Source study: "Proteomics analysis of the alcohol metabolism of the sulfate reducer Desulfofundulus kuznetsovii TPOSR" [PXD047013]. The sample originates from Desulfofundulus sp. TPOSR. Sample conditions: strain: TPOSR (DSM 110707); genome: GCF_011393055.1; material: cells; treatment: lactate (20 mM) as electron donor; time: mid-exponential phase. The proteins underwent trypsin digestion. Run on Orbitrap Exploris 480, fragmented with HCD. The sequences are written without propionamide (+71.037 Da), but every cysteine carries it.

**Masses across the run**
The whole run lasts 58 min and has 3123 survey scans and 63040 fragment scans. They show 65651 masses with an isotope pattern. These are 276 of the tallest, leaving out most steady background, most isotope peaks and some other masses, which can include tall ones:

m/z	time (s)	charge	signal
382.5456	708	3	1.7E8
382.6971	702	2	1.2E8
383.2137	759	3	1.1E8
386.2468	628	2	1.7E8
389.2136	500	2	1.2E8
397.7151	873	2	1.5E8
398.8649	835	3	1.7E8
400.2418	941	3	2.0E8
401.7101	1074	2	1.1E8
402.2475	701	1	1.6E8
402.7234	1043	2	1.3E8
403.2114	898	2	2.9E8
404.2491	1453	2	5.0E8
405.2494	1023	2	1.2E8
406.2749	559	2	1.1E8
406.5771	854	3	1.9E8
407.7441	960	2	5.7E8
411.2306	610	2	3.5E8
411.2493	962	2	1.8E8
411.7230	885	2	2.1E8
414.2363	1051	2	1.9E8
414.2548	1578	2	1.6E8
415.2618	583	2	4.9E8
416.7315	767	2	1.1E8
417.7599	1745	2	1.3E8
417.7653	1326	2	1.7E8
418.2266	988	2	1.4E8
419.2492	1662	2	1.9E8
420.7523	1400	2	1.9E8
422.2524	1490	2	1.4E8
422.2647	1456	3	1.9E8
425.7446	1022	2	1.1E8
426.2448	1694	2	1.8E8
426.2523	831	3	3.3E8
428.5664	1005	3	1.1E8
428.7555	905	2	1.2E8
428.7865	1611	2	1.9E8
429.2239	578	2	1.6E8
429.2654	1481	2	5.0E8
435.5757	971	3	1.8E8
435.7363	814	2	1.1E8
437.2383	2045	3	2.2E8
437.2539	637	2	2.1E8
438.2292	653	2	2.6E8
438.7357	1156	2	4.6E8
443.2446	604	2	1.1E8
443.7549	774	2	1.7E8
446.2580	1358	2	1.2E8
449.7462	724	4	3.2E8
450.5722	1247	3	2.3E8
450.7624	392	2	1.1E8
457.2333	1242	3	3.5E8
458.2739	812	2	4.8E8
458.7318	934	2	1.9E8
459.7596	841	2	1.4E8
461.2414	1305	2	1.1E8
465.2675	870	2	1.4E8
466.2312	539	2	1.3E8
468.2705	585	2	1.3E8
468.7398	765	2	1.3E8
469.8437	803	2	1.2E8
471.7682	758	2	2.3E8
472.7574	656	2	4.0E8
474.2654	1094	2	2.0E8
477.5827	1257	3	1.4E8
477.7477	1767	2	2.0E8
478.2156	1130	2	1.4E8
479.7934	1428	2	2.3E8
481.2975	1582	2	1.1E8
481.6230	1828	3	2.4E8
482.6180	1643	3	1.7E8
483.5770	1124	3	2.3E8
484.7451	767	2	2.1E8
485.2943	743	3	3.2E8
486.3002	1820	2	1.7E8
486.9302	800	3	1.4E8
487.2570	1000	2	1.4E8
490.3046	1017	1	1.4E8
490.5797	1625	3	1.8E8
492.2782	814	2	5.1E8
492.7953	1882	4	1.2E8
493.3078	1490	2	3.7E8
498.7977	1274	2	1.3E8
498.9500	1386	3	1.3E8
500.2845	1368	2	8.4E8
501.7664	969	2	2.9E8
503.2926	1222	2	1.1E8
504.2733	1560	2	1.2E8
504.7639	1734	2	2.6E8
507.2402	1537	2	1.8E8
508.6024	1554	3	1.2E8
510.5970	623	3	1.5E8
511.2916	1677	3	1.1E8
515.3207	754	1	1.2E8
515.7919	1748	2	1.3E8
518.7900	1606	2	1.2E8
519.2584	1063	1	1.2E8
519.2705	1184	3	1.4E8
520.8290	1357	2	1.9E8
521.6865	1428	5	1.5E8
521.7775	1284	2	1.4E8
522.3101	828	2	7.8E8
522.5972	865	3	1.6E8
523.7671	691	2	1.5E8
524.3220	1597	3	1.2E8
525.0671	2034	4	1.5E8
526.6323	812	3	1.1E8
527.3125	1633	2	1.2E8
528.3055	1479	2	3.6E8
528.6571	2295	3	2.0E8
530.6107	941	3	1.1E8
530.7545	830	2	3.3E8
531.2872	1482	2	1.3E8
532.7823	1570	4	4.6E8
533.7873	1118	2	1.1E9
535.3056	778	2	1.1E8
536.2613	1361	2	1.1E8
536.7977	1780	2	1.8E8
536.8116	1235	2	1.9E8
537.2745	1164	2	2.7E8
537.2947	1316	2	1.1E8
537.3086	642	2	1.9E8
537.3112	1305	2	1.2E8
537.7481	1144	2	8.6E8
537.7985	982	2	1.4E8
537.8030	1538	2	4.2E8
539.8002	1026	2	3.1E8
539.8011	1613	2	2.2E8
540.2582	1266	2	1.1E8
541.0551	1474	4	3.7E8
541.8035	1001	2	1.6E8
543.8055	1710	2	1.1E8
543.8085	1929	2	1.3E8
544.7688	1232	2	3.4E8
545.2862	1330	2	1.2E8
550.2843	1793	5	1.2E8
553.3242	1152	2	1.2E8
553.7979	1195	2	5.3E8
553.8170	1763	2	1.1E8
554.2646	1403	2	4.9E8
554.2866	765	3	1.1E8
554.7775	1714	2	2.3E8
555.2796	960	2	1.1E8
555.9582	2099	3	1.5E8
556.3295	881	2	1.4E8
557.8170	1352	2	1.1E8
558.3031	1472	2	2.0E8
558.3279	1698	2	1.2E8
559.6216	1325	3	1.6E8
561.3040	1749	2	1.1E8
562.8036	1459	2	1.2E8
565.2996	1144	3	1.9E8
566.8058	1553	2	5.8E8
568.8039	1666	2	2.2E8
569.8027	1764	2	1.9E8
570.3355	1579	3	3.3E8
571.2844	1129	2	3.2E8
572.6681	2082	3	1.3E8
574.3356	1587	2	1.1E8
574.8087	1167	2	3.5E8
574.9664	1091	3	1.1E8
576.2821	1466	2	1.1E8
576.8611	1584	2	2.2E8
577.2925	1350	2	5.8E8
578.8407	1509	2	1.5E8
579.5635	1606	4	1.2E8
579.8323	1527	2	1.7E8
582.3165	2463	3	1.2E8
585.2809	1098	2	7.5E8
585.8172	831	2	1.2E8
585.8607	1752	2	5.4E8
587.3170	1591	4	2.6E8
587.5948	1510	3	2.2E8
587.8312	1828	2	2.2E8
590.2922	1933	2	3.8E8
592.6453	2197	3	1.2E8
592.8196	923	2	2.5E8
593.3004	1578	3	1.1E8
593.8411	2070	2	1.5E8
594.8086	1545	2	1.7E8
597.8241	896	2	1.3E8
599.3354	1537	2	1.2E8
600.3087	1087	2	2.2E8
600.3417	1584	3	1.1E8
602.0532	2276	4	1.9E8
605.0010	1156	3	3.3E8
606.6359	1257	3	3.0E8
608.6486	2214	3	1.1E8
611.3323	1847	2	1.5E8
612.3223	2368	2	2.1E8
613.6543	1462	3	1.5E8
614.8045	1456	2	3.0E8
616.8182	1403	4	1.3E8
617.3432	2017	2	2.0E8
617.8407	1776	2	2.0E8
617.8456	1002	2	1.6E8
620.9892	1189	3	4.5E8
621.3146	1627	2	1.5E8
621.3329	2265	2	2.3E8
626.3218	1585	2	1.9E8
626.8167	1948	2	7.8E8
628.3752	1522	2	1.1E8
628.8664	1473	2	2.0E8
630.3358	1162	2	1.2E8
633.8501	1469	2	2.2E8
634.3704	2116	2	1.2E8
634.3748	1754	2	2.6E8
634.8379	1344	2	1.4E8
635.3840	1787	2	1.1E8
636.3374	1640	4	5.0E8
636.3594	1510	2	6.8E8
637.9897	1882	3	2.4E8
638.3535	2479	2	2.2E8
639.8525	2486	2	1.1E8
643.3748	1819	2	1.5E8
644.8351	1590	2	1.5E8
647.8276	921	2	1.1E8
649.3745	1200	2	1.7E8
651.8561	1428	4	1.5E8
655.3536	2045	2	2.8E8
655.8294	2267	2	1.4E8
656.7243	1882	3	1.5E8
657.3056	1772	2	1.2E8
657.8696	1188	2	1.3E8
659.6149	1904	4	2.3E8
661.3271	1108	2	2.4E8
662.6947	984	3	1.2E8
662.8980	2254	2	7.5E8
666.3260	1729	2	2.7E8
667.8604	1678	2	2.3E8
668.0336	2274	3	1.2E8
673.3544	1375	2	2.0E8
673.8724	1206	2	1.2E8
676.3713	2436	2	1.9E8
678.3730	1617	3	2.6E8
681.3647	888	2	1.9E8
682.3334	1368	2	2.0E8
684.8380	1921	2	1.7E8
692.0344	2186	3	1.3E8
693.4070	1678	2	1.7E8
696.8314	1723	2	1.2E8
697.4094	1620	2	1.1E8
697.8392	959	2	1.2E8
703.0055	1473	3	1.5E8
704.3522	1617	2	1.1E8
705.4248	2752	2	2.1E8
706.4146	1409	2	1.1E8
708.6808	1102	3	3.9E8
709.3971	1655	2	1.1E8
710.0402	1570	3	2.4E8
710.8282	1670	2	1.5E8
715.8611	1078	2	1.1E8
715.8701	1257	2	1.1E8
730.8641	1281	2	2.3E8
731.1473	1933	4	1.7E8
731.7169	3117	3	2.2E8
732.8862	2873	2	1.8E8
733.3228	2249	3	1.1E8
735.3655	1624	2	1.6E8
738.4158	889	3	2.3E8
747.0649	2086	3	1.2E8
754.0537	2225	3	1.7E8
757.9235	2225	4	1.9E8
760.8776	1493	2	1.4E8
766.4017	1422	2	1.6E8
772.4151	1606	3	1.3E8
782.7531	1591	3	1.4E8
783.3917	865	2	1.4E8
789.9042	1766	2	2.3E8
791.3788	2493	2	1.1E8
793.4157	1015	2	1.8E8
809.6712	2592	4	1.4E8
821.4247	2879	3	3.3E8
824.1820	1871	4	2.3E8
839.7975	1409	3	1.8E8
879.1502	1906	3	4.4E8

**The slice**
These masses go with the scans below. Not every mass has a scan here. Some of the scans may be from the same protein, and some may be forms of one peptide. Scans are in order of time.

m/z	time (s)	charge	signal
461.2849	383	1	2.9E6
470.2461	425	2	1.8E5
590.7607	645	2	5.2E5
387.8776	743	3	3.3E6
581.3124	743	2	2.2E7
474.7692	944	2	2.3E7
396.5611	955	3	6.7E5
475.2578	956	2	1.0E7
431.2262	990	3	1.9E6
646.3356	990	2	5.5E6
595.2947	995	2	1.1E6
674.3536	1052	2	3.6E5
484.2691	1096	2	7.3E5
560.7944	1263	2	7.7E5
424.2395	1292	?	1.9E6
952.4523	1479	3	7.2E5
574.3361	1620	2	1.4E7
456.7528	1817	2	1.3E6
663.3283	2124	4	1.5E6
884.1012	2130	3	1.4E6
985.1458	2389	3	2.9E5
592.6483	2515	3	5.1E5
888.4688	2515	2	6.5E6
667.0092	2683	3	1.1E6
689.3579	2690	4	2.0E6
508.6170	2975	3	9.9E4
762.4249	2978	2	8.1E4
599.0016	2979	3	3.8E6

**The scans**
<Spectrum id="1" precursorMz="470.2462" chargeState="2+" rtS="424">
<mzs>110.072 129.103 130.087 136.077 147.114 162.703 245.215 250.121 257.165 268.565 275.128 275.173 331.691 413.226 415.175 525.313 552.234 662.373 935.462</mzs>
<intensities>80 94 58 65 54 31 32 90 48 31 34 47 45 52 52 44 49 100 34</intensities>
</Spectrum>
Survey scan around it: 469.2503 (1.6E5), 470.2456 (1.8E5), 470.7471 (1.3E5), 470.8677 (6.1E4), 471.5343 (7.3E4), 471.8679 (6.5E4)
Ions assigned:
mz,ion
147.114,y1 +K
275.173,y2 +Q
525.313,y4 +HI
662.373,y5 +H
331.691,y5++
413.226,y6++ +Y
415.175,b3 +NYH
552.234,b4 +H
129.103,y1-H2O
130.087,y1-NH3
250.121,a2
275.128,internal-HH
110.072,immonium H
136.077,immonium Y
Possible peptides:
* NYHHIQK: 99%
Protein: Vesicle-fusing ATPase (SAMN02745219_00344, A0A1M6B8C8, Desulfofundulus thermosubterraneus)

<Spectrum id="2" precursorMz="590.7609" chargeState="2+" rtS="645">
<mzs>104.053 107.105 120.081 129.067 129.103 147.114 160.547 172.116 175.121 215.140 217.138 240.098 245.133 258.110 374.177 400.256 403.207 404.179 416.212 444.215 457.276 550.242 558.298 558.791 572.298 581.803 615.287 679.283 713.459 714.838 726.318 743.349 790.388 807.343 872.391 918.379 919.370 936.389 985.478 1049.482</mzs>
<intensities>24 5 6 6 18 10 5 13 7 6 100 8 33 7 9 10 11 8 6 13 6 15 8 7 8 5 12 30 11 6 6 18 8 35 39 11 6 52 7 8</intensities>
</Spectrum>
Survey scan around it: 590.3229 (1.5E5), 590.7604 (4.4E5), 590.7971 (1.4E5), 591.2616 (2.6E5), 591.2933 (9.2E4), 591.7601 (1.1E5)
Ions assigned:
mz,ion
175.121,y1 +R
403.207,y3 +NN
550.242,y4 +M(+15.99)
679.283,y5 +E
807.343,y6 +Q
404.179,y6++
936.389,y7 +E
1049.482,y8 +L
245.133,b2 +ML
374.177,b3 +E
615.287,y5-CH4SO
743.349,y6-CH4SO
872.391,y7-CH4SO
918.379,y7-H2O
919.370,y7-NH3
985.478,y8-CH4SO
217.138,a2
240.098,internal-EQ-H2O
258.110,internal-EQ
104.053,immonium M
Possible peptides:
* MLEQEM(+15.99)NNR: 99%
Protein: DNA gyrase subunit B (gyrB, A0A1M6D121, Desulfofundulus thermosubterraneus)

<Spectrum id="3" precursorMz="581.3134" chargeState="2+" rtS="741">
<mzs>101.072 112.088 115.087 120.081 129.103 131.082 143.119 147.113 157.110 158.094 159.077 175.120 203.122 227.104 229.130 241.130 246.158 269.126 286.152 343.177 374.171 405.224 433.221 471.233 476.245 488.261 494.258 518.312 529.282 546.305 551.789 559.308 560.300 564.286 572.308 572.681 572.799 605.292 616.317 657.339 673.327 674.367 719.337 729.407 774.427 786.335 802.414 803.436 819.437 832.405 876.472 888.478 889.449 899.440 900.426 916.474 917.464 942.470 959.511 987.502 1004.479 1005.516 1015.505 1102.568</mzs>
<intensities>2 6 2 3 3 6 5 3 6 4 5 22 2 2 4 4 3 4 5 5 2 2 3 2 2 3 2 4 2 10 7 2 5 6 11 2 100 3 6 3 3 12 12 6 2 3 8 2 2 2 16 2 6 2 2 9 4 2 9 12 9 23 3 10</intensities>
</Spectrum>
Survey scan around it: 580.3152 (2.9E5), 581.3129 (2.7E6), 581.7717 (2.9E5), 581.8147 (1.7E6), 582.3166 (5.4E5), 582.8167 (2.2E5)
Ions assigned:
mz,ion
175.120,y1 +R
246.158,y2 +A
488.261,y4 +QN
616.317,y5 +Q
729.407,y6 +I
876.472,y7 +F
1005.516,y8 +E
286.152,b2 +RE
433.221,b3 +F
546.305,b4 +I
674.367,b5 +Q
802.414,b6 +Q
916.474,b7 +N
987.502,b8 +A
494.258,b8++
157.110,y1-H2O
158.094,y1-NH3
229.130,y2-NH3
343.177,y3-NH3
471.233,y4-NH3
269.126,b2-NH3
529.282,b4-NH3
657.339,b5-NH3
899.440,b7-NH3
405.224,a3
518.312,a4
774.427,a6
888.478,a7
959.511,a8
572.308,precursor-H2O++
572.799,precursor-NH3++
101.072,immonium Q
112.088,immonium R-NH3
120.081,immonium F
Possible peptides:
* REFIQQNAR: 99%
Protein: DNA gyrase subunit B (gyrB, A0A1M6D121, Desulfofundulus thermosubterraneus)

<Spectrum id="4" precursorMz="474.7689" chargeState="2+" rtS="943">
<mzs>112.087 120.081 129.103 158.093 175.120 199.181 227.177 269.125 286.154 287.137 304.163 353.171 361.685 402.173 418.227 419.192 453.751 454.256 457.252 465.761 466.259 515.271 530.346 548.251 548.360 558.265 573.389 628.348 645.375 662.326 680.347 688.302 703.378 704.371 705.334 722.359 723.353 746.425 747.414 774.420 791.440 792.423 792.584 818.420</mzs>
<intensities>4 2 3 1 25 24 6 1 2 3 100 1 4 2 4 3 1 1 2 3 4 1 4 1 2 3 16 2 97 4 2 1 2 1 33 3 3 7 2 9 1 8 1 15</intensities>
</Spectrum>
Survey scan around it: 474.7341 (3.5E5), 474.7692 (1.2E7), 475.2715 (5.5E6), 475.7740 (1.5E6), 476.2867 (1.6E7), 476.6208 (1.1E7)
Ions assigned:
mz,ion
175.120,y1 +R
304.163,y2 +E
419.192,y3 +D
722.359,y5 +FR
361.685,y5++
418.227,y6++ +I
227.177,b2 +II
530.346,b4 +FR
645.375,b5 +D
774.420,b6 +E
158.093,y1-NH3
286.154,y2-H2O
287.137,y2-NH3
558.265,y4-NH3
705.334,y5-NH3
353.171,y5-NH3++
818.420,y6-NH3
628.348,b5-NH3
199.181,a2
746.425,a6
465.761,precursor-H2O++
466.259,precursor-NH3++
548.251,internal-FRDE
112.087,immonium R-NH3
120.081,immonium F
Possible peptides:
* IIFRDER: 99%
Protein: DNA gyrase subunit B (gyrB, A0A1M6D121, Desulfofundulus thermosubterraneus)

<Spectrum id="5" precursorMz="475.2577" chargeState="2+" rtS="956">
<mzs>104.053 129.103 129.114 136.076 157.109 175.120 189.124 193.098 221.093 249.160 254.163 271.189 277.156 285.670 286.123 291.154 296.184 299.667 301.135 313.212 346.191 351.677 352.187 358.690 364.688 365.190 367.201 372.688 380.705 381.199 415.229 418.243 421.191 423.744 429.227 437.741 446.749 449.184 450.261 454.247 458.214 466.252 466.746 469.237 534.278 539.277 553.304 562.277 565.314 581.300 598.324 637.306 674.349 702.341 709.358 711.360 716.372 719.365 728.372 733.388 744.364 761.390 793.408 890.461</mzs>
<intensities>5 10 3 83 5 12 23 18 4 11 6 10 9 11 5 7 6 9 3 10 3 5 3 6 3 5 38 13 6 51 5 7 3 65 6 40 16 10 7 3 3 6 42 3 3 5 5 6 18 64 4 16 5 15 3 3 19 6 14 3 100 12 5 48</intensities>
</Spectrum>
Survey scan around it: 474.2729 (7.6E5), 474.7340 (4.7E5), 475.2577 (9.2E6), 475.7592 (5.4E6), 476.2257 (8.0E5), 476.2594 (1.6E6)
Ions assigned:
mz,ion
189.124,y2 +IG
352.187,y3 +Y
637.306,y6 +PGM
793.408,y7 +R
313.212,b2 +RR
598.324,b5 +PGM
299.667,b5++
761.390,b6 +Y
381.199,b6++
437.741,b7++ +I
296.184,b2-NH3
450.261,b4-NH3
581.300,b5-NH3
291.154,b5-NH3++
744.364,b6-NH3
372.688,b6-NH3++
429.227,b7-NH3++
129.114,a1
466.252,precursor-H2O++
466.746,precursor-NH3++
249.160,internal-YI-CO
254.163,internal-RP
277.156,internal-YI
286.123,internal-PGM
449.184,internal-PGMY
104.053,immonium M
136.076,immonium Y
Possible peptides:
* RRPGMYIG: 95%
Protein: DNA gyrase subunit B (gyrB, A0A1M6D121, Desulfofundulus thermosubterraneus)

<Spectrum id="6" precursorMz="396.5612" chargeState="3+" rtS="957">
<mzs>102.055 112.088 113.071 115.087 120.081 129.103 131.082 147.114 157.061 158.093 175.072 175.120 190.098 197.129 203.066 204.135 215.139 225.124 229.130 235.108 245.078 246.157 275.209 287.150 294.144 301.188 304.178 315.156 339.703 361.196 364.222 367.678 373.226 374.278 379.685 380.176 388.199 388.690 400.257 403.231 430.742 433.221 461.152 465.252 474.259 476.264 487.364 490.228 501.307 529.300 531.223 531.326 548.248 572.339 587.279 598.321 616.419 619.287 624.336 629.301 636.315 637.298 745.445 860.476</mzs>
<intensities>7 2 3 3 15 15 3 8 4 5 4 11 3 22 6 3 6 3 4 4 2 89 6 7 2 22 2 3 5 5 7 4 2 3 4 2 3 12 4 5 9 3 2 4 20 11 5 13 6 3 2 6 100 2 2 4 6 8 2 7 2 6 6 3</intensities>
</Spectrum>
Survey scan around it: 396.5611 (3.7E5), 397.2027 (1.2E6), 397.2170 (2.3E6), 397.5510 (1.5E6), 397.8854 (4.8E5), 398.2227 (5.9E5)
Ions assigned:
mz,ion
147.114,y1 +K
204.135,y2 +G
301.188,y3 +P
501.307,y5 +SL
572.339,y6 +A
400.257,b4
529.300,b5 +E
129.103,y1-H2O
598.321,b6-H2O
102.055,immonium E
Possible peptides:
* KSALESASLPGK: 90%
Protein: DNA gyrase subunit B (gyrB, A0A1M6D121, Desulfofundulus thermosubterraneus)
Probably co-isolated: ELSDEELVKK (3+), giving y2 275.209, y3 374.278, y4 487.364, y6 745.445, y7 860.476

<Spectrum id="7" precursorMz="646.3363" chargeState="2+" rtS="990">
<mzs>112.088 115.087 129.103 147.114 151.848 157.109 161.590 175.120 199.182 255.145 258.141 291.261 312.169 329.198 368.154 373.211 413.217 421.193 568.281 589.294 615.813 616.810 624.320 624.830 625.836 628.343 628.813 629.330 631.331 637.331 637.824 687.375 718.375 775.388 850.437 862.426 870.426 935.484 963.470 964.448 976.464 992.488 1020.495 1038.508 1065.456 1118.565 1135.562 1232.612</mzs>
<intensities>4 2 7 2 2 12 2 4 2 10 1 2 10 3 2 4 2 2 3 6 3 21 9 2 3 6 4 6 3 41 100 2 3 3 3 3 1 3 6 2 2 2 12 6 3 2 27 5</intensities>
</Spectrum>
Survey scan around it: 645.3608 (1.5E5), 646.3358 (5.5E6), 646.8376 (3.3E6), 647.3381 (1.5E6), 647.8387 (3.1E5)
Ions assigned:
mz,ion
175.120,y1 +R
329.198,y3 +GP
687.375,y7
850.437,y8 +Y
1038.508,y10 +GM
1135.562,y11 +P
568.281,y11++
718.375,b6
775.388,b7 +G
862.426,b8 +S
963.470,b9 +T
1020.495,b10 +G
157.109,y1-H2O
255.145,y2-NH3
312.169,y3-NH3
413.217,y4-NH3
964.448,y9-NH3
935.484,a9
637.331,precursor-H2O++
637.824,precursor-NH3++
112.088,immonium R-NH3
Possible peptides:
* RPGMYIGSTGPR: 99%
Protein: DNA gyrase subunit B (gyrB, A0A1M6D121, Desulfofundulus thermosubterraneus)

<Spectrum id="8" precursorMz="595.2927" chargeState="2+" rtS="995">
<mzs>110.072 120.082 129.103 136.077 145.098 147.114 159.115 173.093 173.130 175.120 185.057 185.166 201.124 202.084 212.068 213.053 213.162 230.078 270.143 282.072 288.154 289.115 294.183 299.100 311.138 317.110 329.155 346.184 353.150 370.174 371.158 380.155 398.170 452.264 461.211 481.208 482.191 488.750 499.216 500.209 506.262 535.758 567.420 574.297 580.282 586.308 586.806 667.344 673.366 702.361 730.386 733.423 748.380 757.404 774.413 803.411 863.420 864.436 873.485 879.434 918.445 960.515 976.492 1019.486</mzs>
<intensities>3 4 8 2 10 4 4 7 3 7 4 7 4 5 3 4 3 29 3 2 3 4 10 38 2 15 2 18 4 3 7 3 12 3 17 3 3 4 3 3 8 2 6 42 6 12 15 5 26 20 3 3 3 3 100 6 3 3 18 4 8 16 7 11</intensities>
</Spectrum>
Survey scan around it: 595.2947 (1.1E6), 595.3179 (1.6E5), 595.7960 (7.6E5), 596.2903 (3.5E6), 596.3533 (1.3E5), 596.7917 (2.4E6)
Ions assigned:
mz,ion
175.120,y1 +R
346.184,y3 +NG
461.211,y4 +D
574.297,y5 +I
673.366,y6 +V
774.413,y7 +T
873.485,y8 +V
960.515,y9 +S
230.078,b2 +DN
317.110,b3 +S
329.155,y3-NH3
212.068,b2-H2O
213.053,b2-NH3
299.100,b3-H2O
398.170,b4-H2O
499.216,b5-H2O
202.084,a2
289.115,a3
173.130,internal-VT-CO
185.166,internal-VI-CO
201.124,internal-VT
213.162,internal-VI
288.154,internal-SVT
Possible peptides:
* DNSVTVIDNGR: 90%
Protein: DNA gyrase subunit B (gyrB, A0A1M6D121, Desulfofundulus thermosubterraneus)
Probably co-isolated: TATDTPMEVAR (2+), giving b2 173.093, y6 702.361, y7 803.411, y8 918.445, y9 1019.486

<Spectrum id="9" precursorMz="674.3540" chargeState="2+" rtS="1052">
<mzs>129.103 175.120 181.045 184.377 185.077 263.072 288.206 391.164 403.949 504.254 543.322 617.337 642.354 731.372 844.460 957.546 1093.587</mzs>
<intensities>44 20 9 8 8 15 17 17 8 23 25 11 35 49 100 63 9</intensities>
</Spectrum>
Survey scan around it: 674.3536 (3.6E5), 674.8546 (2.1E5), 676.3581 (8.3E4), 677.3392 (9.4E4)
Ions assigned:
mz,ion
175.120,y1 +R
288.206,y2 +I
731.372,y6
844.460,y7 +L
957.546,y8 +I
543.322,y9++ +K
263.072,b2 +M(+15.99)D
391.164,b3 +K
504.254,b4 +I
617.337,b5 +L
642.354,precursor-CH4SO++
Possible peptides:
* M(+15.99)DKILANEEIR: 99%
Protein: DNA gyrase subunit B (gyrB, A0A1M6D121, Desulfofundulus thermosubterraneus)

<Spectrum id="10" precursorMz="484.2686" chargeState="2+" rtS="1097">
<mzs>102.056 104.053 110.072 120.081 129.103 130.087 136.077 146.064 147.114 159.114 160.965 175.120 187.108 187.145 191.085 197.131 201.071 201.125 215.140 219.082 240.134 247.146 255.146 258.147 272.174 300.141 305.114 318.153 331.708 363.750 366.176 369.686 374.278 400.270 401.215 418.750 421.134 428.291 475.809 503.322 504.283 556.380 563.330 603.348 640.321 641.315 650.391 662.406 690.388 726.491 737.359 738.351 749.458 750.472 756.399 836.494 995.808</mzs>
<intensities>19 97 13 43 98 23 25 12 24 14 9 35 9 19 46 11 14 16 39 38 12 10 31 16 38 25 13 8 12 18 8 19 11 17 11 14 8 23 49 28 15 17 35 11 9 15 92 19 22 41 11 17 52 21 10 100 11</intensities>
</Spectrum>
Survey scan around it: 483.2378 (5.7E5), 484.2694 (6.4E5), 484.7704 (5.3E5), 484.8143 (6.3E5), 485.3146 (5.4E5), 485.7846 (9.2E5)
Ions assigned:
mz,ion
147.114,y1 +K
374.278,y3 +KV
503.322,y4 +E
650.391,y5 +F
749.458,y6 +V
836.494,y7 +S
418.750,y7++
219.082,b2 +MS
318.153,b3 +V
129.103,y1-H2O
130.087,y1-NH3
201.071,b2-H2O
300.141,b3-H2O
191.085,a2
159.114,internal-SV-CO
187.108,internal-SV
240.134,internal-EK-H2O
247.146,internal-VF
258.147,internal-EK
504.283,internal-VFEK
102.056,immonium E
104.053,immonium M
120.081,immonium F
Possible peptides:
* MSVFEKVK: 99%
Protein: Acyl carrier protein (acpP, A0A6N7INY0, Desulfofundulus thermobenzoicus)

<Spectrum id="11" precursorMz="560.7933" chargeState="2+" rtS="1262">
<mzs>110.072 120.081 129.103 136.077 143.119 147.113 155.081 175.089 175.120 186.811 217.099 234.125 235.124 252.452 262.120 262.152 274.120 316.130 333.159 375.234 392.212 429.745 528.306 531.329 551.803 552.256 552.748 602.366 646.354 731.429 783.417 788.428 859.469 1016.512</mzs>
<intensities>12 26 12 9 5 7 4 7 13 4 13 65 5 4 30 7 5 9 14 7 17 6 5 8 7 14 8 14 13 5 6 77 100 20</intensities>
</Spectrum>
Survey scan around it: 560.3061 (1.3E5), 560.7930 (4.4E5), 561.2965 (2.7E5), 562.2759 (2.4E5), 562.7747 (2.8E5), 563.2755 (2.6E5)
Ions assigned:
mz,ion
175.120,y1 +R
262.152,y2 +S
375.234,y3 +I
602.366,y5 +QV
788.428,y7 +GE
859.469,y8 +A
262.120,b2 +NF
333.159,b3 +A
316.130,b3-NH3
234.125,a2
120.081,immonium F
Possible peptides:
* NFAGEQVISR: 90%
Protein: Vesicle-fusing ATPase (SAMN02745219_00344, A0A1M6B8C8, Desulfofundulus thermosubterraneus)

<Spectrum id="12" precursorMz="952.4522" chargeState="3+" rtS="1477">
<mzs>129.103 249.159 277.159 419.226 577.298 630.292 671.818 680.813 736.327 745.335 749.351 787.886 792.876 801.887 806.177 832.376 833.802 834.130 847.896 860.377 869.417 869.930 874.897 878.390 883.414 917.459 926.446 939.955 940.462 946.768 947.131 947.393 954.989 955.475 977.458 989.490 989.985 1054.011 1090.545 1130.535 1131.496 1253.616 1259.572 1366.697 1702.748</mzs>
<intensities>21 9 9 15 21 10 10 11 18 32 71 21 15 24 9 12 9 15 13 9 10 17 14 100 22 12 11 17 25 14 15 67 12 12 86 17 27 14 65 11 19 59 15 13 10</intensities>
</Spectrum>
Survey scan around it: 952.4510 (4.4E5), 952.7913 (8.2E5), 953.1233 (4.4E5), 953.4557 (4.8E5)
Ions assigned:
mz,ion
419.226,y5
577.298,y7 +SA
749.351,y9 +GD
878.390,y10 +E
977.458,y11 +V
1090.545,y12 +L
1253.616,y13 +Y
1366.697,y14 +L
954.989,y19++
832.376,b7
947.393,b8 +D
1259.572,b11 +PSK
630.292,b11++
680.813,b12++ +T
745.335,b13++ +E
801.887,b14++ +L
883.414,b15++ +Y
939.955,b16++ +L
989.490,b17++ +V
1054.011,b18++ +E
129.103,y1-H2O
860.377,y10-H2O
671.818,b12-H2O++
736.327,b13-H2O++
792.876,b14-H2O++
874.897,b15-NH3++
249.159,internal-LY-CO
277.159,internal-LY
940.462,b16++ iso1
989.985,b17++ iso1
Possible peptides:
* LADCSDRDPSKTELYLVEGDSAGGSAK: 90%
Protein: DNA gyrase subunit B (gyrB, A0A1M6D121, Desulfofundulus thermosubterraneus)

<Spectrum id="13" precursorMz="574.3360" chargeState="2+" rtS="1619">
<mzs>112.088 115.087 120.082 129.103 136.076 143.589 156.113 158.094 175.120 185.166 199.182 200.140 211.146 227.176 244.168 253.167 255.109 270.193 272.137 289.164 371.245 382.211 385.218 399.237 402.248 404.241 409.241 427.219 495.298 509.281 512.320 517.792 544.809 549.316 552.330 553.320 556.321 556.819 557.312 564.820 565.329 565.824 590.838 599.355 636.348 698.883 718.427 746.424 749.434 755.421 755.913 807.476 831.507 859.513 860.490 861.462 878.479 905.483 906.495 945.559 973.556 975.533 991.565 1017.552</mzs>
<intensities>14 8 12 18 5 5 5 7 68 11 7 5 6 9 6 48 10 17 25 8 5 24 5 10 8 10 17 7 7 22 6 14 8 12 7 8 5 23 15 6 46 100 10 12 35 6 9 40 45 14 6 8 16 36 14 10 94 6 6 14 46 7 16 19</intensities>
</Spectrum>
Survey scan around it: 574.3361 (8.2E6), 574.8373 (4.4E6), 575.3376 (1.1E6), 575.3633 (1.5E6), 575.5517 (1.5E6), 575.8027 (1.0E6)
Ions assigned:
mz,ion
175.120,y1 +R
289.164,y2 +N
402.248,y3 +L
549.316,y4 +F
636.348,y5 +S
749.434,y6 +L
878.479,y7 +E
517.792,y8++ +R
270.193,b2 +LR
399.237,b3 +E
512.320,b4 +L
599.355,b5 +S
746.424,b6 +F
859.513,b7 +L
973.556,b8 +N
158.094,y1-NH3
272.137,y2-NH3
385.218,y3-NH3
1017.552,y8-NH3
509.281,y8-NH3++
253.167,b2-NH3
382.211,b3-NH3
495.298,b4-NH3
371.245,a3
718.427,a6
945.559,a8
565.329,precursor-H2O++
565.824,precursor-NH3++
112.088,immonium R-NH3
120.082,immonium F
Possible peptides:
* LRELSFLNR: 99%
Protein: DNA gyrase subunit B (gyrB, A0A1M6D121, Desulfofundulus thermosubterraneus)

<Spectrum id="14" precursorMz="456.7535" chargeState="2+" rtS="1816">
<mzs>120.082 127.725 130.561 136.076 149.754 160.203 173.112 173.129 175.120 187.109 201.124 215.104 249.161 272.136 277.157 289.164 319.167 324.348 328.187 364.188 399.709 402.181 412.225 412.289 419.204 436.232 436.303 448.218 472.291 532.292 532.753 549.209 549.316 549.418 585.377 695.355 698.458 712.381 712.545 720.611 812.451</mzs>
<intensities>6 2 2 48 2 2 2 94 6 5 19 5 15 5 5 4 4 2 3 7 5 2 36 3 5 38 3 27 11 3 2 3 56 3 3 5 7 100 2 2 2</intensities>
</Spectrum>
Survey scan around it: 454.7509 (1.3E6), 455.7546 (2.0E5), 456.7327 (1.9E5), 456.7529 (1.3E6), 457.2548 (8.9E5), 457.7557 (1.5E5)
Ions assigned:
mz,ion
175.120,y1 +R
289.164,y2 +N
436.232,y3 +F
549.316,y4 +L
712.381,y5 +Y
201.124,b2 +SL
364.188,b3 +Y
272.136,y2-NH3
419.204,y3-NH3
532.292,y4-NH3
695.355,y5-NH3
173.129,a2
249.161,internal-LY-CO
277.157,internal-LY
120.082,immonium F
136.076,immonium Y
Possible peptides:
* SLYLFNR: 99%
Protein: Nitrate reductase (GFC01_04365, A0A6N7INF9, Desulfofundulus thermobenzoicus)

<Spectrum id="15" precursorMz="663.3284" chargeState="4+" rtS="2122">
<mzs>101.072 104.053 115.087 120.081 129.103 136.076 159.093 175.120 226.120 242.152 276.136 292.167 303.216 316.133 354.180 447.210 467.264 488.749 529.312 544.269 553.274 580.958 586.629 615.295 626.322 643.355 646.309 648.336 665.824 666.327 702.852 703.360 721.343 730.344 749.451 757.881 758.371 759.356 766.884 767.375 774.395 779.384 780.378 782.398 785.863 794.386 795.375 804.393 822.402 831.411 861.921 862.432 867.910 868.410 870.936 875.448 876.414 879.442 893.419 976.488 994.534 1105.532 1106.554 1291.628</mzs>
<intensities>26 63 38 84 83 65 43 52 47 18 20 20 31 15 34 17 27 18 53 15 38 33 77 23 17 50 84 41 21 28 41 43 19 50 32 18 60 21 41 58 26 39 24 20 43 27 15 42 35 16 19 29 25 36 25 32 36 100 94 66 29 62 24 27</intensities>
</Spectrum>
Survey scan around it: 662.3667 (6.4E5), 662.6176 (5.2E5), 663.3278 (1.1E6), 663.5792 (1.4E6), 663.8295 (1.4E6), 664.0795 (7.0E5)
Ions assigned:
mz,ion
175.120,y1 +R
303.216,y2 +K
529.312,y4 +PE
643.355,y5 +N
774.395,y6 +M
875.448,y7 +T
976.488,y8 +T
488.749,y8++
1105.532,y9 +E
553.274,y9++
1291.628,y10 +W
646.309,y10++
702.852,y11++ +L
766.884,y12++ +Q
879.442,y14++ +PQ
586.629,y14+++
730.344,y18+++
292.167,b2 +YK
648.336,b6
779.384,b7 +M
893.419,b8 +N
447.210,b8++
626.322,y5-NH3
544.269,y9-H2O++
757.881,y12-H2O++
758.371,y12-NH3++
822.402,y13-NH3++
870.936,y14-NH3++
615.295,b11-NH3++
226.120,internal-PQ
242.152,internal-QL
316.133,internal-WE
354.180,internal-PQQ
467.264,internal-PQQL
101.072,immonium Q
104.053,immonium M
136.076,immonium Y
159.093,immonium W
703.360,y11++ iso1
Possible peptides:
* YKGLGEMNPQQLWETTMNPEKR: 99%
Protein: DNA gyrase subunit B (gyrB, A0A1M6D121, Desulfofundulus thermosubterraneus)

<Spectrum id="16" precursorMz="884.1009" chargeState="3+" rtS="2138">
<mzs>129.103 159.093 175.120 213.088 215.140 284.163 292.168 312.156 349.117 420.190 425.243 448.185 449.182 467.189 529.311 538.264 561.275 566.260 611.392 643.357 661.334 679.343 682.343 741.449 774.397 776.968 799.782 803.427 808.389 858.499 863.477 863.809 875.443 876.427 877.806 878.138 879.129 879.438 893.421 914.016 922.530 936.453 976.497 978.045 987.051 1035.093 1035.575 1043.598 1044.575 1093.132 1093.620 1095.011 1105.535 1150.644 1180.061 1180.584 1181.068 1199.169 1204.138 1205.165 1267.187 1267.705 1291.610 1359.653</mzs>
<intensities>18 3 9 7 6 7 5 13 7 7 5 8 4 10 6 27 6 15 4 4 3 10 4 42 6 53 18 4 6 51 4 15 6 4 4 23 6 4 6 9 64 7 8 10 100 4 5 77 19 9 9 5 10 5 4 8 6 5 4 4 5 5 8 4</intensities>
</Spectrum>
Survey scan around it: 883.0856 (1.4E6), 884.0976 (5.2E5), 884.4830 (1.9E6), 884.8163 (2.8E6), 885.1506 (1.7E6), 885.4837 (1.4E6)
The same neutral mass as scan 15, at another charge and at about the same time. The peaks in common include scan 15's y4, y5, y6, y7, y8, y9, y10 and y14++.
Ions assigned:
mz,ion
175.120,y1 +R
529.311,y4 +PEK
643.357,y5 +N
774.397,y6 +M
875.443,y7 +T
976.497,y8 +T
1105.535,y9 +E
1291.610,y10 +W
879.438,y14++
936.453,y15++ +N
1095.011,y18++ +GEM
1180.061,y20++ +GL
292.168,b2 +YK
893.421,b8
159.093,immonium W
Possible peptides:
* YKGLGEMNPQQLWETTMNPEKR: 90%
Protein: DNA gyrase subunit B (gyrB, A0A1M6D121, Desulfofundulus thermosubterraneus)

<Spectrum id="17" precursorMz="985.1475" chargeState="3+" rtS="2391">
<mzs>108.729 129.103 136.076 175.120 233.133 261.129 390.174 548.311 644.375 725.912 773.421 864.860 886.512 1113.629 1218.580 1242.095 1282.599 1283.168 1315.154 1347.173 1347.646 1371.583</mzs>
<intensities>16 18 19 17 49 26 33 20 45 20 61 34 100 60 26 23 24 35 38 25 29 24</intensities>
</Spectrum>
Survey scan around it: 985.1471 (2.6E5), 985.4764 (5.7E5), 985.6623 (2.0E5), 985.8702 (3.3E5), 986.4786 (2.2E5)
Ions assigned:
mz,ion
175.120,y1 +R
644.375,y6
773.421,y7 +E
886.512,y8 +L
1113.629,y10 +QV
1218.580,y21++
1282.599,y22++ +Q
1347.173,y23++ +E
261.129,b2 +M(+15.99)L
390.174,b3 +E
548.311,y10-H2O++
1315.154,y23-CH4SO++
233.133,a2
136.076,immonium Y
Possible peptides:
* M(+15.99)LEQEM(+15.99)NNRYGAEEIQVLEGLEAVR: 90%
Protein: DNA gyrase subunit B (gyrB, A0A1M6D121, Desulfofundulus thermosubterraneus)

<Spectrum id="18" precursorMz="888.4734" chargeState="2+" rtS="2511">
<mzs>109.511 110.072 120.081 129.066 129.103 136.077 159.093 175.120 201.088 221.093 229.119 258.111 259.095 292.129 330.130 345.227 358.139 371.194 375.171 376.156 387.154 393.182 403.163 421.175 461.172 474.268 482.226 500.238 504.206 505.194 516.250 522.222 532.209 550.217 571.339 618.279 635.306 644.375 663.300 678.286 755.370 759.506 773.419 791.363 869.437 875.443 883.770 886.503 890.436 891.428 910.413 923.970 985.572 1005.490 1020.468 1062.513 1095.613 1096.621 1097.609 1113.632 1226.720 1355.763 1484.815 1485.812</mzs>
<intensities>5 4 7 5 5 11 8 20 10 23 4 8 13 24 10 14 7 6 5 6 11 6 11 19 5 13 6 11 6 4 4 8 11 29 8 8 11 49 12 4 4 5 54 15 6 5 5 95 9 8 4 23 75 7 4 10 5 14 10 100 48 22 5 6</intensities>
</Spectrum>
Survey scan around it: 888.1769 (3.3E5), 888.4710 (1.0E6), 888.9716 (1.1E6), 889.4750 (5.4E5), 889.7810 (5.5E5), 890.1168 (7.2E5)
Against scan 17, this peptide measures about 1177.49 Da lighter. The peaks in common include scan 17's y1, y6, y7, y8 and y10.
Ions assigned:
mz,ion
175.120,y1 +R
345.227,y3 +AV
474.268,y4 +E
644.375,y6 +GL
773.419,y7 +E
886.503,y8 +L
985.572,y9 +V
1113.632,y10 +Q
1226.720,y11 +I
1355.763,y12 +E
1484.815,y13 +E
221.093,b2 +YG
292.129,b3 +A
421.175,b4 +E
550.217,b5 +E
663.300,b6 +I
791.363,b7 +Q
890.436,b8 +V
1095.613,y10-H2O
403.163,b4-H2O
532.209,b5-H2O
393.182,a4
522.222,a5
635.306,a6
129.066,internal-GA
201.088,internal-AE
258.111,internal-GAE
259.095,internal-EE
330.130,internal-AEE
371.194,internal-EIQ
387.154,internal-GAEE
500.238,internal-EEIQ
136.077,immonium Y
1485.812,y13 iso1
Possible peptides:
* YGAEEIQVLEGLEAVR: 90%
Protein: DNA gyrase subunit B (gyrB, A0A1M6D121, Desulfofundulus thermosubterraneus)

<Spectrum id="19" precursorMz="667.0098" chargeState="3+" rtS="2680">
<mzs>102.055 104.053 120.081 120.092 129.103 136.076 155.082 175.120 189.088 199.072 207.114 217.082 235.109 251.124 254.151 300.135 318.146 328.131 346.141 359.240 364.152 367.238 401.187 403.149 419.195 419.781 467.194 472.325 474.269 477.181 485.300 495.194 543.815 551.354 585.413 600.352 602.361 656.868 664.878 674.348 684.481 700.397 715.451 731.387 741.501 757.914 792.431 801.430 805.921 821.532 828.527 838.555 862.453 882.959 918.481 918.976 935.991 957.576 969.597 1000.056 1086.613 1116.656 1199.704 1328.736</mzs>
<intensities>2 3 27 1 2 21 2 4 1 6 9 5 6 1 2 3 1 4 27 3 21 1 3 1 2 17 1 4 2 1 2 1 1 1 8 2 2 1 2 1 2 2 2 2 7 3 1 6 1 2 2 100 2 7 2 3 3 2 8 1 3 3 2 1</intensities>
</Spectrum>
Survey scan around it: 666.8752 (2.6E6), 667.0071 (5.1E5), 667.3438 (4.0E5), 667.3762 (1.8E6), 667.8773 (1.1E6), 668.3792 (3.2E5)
Ions assigned:
mz,ion
175.120,y1 +R
474.269,y4 +EIG
602.361,y5 +K
715.451,y6 +L
828.527,y7 +I
957.576,y8 +E
1086.613,y9 +E
543.815,y9++
1199.704,y10 +L
600.352,y10++
1328.736,y11 +E
664.878,y11++
700.397,y12++ +A
757.914,y13++ +D
801.430,y14++ +S
882.959,y15++ +Y
918.481,y16++ +A
235.109,b2 +YA
792.431,y14-H2O++
467.194,b4-H2O
207.114,a2
403.149,internal-SDAE
102.055,immonium E
136.076,immonium Y
918.976,y16++ iso1
Possible peptides:
* YAYSDAELEEILKEIGR: 99%
Protein: DNA gyrase subunit B (gyrB, A0A1M6D121, Desulfofundulus thermosubterraneus)
Probably co-isolated: ESFMPGVLLAIR (2+), giving b2 217.082, y3 359.240, b3 364.152, y4 472.325, b4 495.194, y5 585.413, y6 684.481, y7 741.501, y8 838.555, y9 969.597

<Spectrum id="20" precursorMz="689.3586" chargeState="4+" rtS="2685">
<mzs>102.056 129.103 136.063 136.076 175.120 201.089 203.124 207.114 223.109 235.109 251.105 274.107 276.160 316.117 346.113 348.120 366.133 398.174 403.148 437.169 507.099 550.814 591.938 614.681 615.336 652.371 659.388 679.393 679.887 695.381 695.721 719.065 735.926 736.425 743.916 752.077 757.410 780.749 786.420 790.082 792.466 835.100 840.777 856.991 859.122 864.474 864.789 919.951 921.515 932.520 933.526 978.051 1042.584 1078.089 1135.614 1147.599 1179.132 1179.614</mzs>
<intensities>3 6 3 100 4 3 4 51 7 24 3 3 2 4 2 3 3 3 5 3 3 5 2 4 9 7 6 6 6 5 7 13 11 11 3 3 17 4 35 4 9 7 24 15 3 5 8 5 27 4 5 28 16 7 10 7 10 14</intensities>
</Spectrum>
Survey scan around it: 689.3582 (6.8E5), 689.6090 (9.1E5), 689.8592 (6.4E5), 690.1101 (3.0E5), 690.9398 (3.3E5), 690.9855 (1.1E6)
Relative to scan 19, the neutral mass is about 755.40 Da heavier. The peaks in common include that scan's b2 and y1. Shifted by that mass, divided by the ion's charge: that scan's y9++ to 921.515 (y16++ here), y10++ to 978.051 (y17++ here), y11++ to 1042.584 (y18++ here), y12++ to 1078.089 (y19++ here), y13++ to 1135.614 (y20++ here).
Ions assigned:
mz,ion
175.120,y1 +R
659.388,y6
550.814,y10++
615.336,y11++ +E
679.393,y12++ +K
735.926,y13++ +L
792.466,y14++ +I
856.991,y15++ +E
921.515,y16++ +E
614.681,y16+++
978.051,y17++ +L
652.371,y17+++
1042.584,y18++ +E
695.381,y18+++
1078.089,y19++ +A
719.065,y19+++
1135.614,y20++ +D
757.410,y20+++
1179.132,y21++ +S
786.420,y21+++
840.777,y22+++ +Y
235.109,b2 +YA
398.174,b3 +Y
207.114,a2
201.089,internal-AE
223.109,internal-YS-CO
251.105,internal-YS
274.107,internal-SDA
316.117,internal-DAE
348.120,internal-YSD-H2O
366.133,internal-YSD
403.148,internal-SDAE
437.169,internal-AYSD
102.056,immonium E
136.076,immonium Y
695.721,y18+++ iso1
736.425,y13++ iso1
Possible peptides:
* YAYSDAELEEILKEIGRDGVSIQR: 99%
Protein: DNA gyrase subunit B (gyrB, A0A1M6D121, Desulfofundulus thermosubterraneus)

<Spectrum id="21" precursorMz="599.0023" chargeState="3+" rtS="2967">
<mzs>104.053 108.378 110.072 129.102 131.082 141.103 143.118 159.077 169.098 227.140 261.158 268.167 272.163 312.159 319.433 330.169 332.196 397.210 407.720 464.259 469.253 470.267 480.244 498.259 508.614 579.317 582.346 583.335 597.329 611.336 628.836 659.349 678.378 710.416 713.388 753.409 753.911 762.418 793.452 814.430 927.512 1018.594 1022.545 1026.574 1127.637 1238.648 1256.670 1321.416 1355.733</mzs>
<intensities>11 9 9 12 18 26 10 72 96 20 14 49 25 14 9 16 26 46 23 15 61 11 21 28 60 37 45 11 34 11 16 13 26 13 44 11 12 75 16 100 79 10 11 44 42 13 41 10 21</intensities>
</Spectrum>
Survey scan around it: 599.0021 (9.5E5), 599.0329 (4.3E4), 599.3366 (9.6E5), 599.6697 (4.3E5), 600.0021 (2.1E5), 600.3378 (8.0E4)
Ions assigned:
mz,ion
261.158,y3 +GGK
131.082,y3++
332.196,y4 +A
469.253,y5 +H
582.346,y6 +L
713.388,y7 +M
814.430,y8 +T
407.720,y8++
927.512,y9 +L
464.259,y9++
1026.574,y10 +V
1127.637,y11 +T
1256.670,y12 +E
628.836,y12++
1355.733,y13 +V
678.378,y13++
762.418,y15++ +PA
508.614,y15+++
159.077,b2 +TG
272.163,b3 +L
129.102,y1-H2O
1238.648,y12-H2O
753.409,y15-H2O++
753.911,y15-NH3++
141.103,internal-PA-CO
169.098,internal-PA
268.167,internal-GLP
312.159,internal-VET-H2O
330.169,internal-VET
397.210,internal-PAVE
498.259,internal-PAVET
597.329,internal-PAVETV
104.053,immonium M
110.072,immonium H
Possible peptides:
* TGLPAVETVLTMLHAGGK: 99%
Protein: DNA gyrase subunit B (gyrB, A0A1M6D121, Desulfofundulus thermosubterraneus)

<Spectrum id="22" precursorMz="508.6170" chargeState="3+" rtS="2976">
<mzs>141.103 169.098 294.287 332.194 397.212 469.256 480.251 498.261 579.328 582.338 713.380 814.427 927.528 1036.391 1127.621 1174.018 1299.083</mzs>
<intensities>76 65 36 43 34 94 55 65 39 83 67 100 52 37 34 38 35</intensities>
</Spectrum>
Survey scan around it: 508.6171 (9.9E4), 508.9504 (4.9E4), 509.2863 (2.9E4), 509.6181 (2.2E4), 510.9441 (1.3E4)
Relative to scan 21, this peptide measures about 271.16 Da lighter. Shared peaks include scan 21's y4, y5, y6, y7, y8 and y11.
Ions assigned:
mz,ion
332.194,y4
469.256,y5 +H
582.338,y6 +L
713.380,y7 +M
814.427,y8 +T
1127.621,y11 +TVL
169.098,b2 +PA
397.212,b4 +VE
498.261,b5 +T
480.251,b5-H2O
141.103,a2
Possible peptides:
* PAVETVLTMLHAGGK: 99%
Protein: DNA gyrase subunit B (gyrB, A0A1M6D121, Desulfofundulus thermosubterraneus)

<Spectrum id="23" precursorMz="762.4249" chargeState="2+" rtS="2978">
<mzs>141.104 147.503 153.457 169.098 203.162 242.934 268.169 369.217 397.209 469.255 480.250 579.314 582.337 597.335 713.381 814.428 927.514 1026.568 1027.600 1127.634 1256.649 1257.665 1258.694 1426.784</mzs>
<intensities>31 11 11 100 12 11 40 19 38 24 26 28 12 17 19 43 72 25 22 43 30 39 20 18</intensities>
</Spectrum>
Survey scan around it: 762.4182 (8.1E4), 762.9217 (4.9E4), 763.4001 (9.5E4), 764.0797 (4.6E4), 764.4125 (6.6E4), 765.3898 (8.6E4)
Same neutral mass as scan 22, in a different charge state and at about the same time. The peaks in common include scan 22's b2, b4, y5, y6, y7, y8 and y11.
Ions assigned:
mz,ion
469.255,y5
582.337,y6 +L
713.381,y7 +M
814.428,y8 +T
927.514,y9 +L
1026.568,y10 +V
1127.634,y11 +T
1426.784,y14 +AVE
169.098,b2 +PA
268.169,b3 +V
397.209,b4 +E
597.335,b6 +TV
480.250,b5-H2O
579.314,b6-H2O
141.104,a2
369.217,a4
Possible peptides:
* PAVETVLTMLHAGGK: 90%
Protein: DNA gyrase subunit B (gyrB, A0A1M6D121, Desulfofundulus thermosubterraneus)

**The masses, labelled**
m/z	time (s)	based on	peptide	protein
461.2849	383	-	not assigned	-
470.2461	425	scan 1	NYHHIQK	Vesicle-fusing ATPase (A0A1M6B8C8)
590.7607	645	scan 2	MLEQEM(+15.99)NNR	gyrB
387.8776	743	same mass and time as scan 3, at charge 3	REFIQQNAR	gyrB
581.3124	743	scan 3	REFIQQNAR	gyrB
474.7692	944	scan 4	IIFRDER	gyrB
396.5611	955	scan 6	KSALESASLPGK	gyrB
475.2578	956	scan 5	RRPGMYIG	gyrB
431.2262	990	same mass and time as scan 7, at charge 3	RPGMYIGSTGPR	gyrB
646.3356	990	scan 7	RPGMYIGSTGPR	gyrB
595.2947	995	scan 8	DNSVTVIDNGR	gyrB
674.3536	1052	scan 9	M(+15.99)DKILANEEIR	gyrB
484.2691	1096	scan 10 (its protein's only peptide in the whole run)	MSVFEKVK	acpP (rests on one peptide)
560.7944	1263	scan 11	NFAGEQVISR	Vesicle-fusing ATPase (A0A1M6B8C8)
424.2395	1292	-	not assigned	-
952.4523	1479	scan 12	LADCSDRDPSKTELYLVEGDSAGGSAK	gyrB
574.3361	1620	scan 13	LRELSFLNR	gyrB
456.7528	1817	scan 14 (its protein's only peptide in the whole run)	SLYLFNR	Nitrate reductase (A0A6N7INF9) (rests on one peptide)
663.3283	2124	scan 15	YKGLGEMNPQQLWETTMNPEKR	gyrB
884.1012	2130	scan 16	YKGLGEMNPQQLWETTMNPEKR	gyrB
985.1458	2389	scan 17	M(+15.99)LEQEM(+15.99)NNRYGAEEIQVLEGLEAVR	gyrB
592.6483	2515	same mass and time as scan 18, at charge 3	YGAEEIQVLEGLEAVR	gyrB
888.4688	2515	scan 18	YGAEEIQVLEGLEAVR	gyrB
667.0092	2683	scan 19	YAYSDAELEEILKEIGR	gyrB
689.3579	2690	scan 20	YAYSDAELEEILKEIGRDGVSIQR	gyrB
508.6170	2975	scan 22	PAVETVLTMLHAGGK	gyrB
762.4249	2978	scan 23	PAVETVLTMLHAGGK	gyrB
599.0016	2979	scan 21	TGLPAVETVLTMLHAGGK	gyrB

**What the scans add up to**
- Scans 1 and 11: 2 peptides of Vesicle-fusing ATPase (SAMN02745219_00344, A0A1M6B8C8, Desulfofundulus thermosubterraneus). These scans cover residues 50-59 and 86-92 of its 492 residues.
- Scans 2, 3, 4, 5, 6, 7, 8, 9, 12, 13, 15, 16, 17, 18, 19, 20, 21, 22 and 23: 17 peptides of DNA gyrase subunit B (gyrB, A0A1M6D121, Desulfofundulus thermosubterraneus). These scans cover residues 1-38, 70-80, 90-107, 194-202, 206-212, 398-436, 461-471, 547-592 and 621-629 of its 636 residues.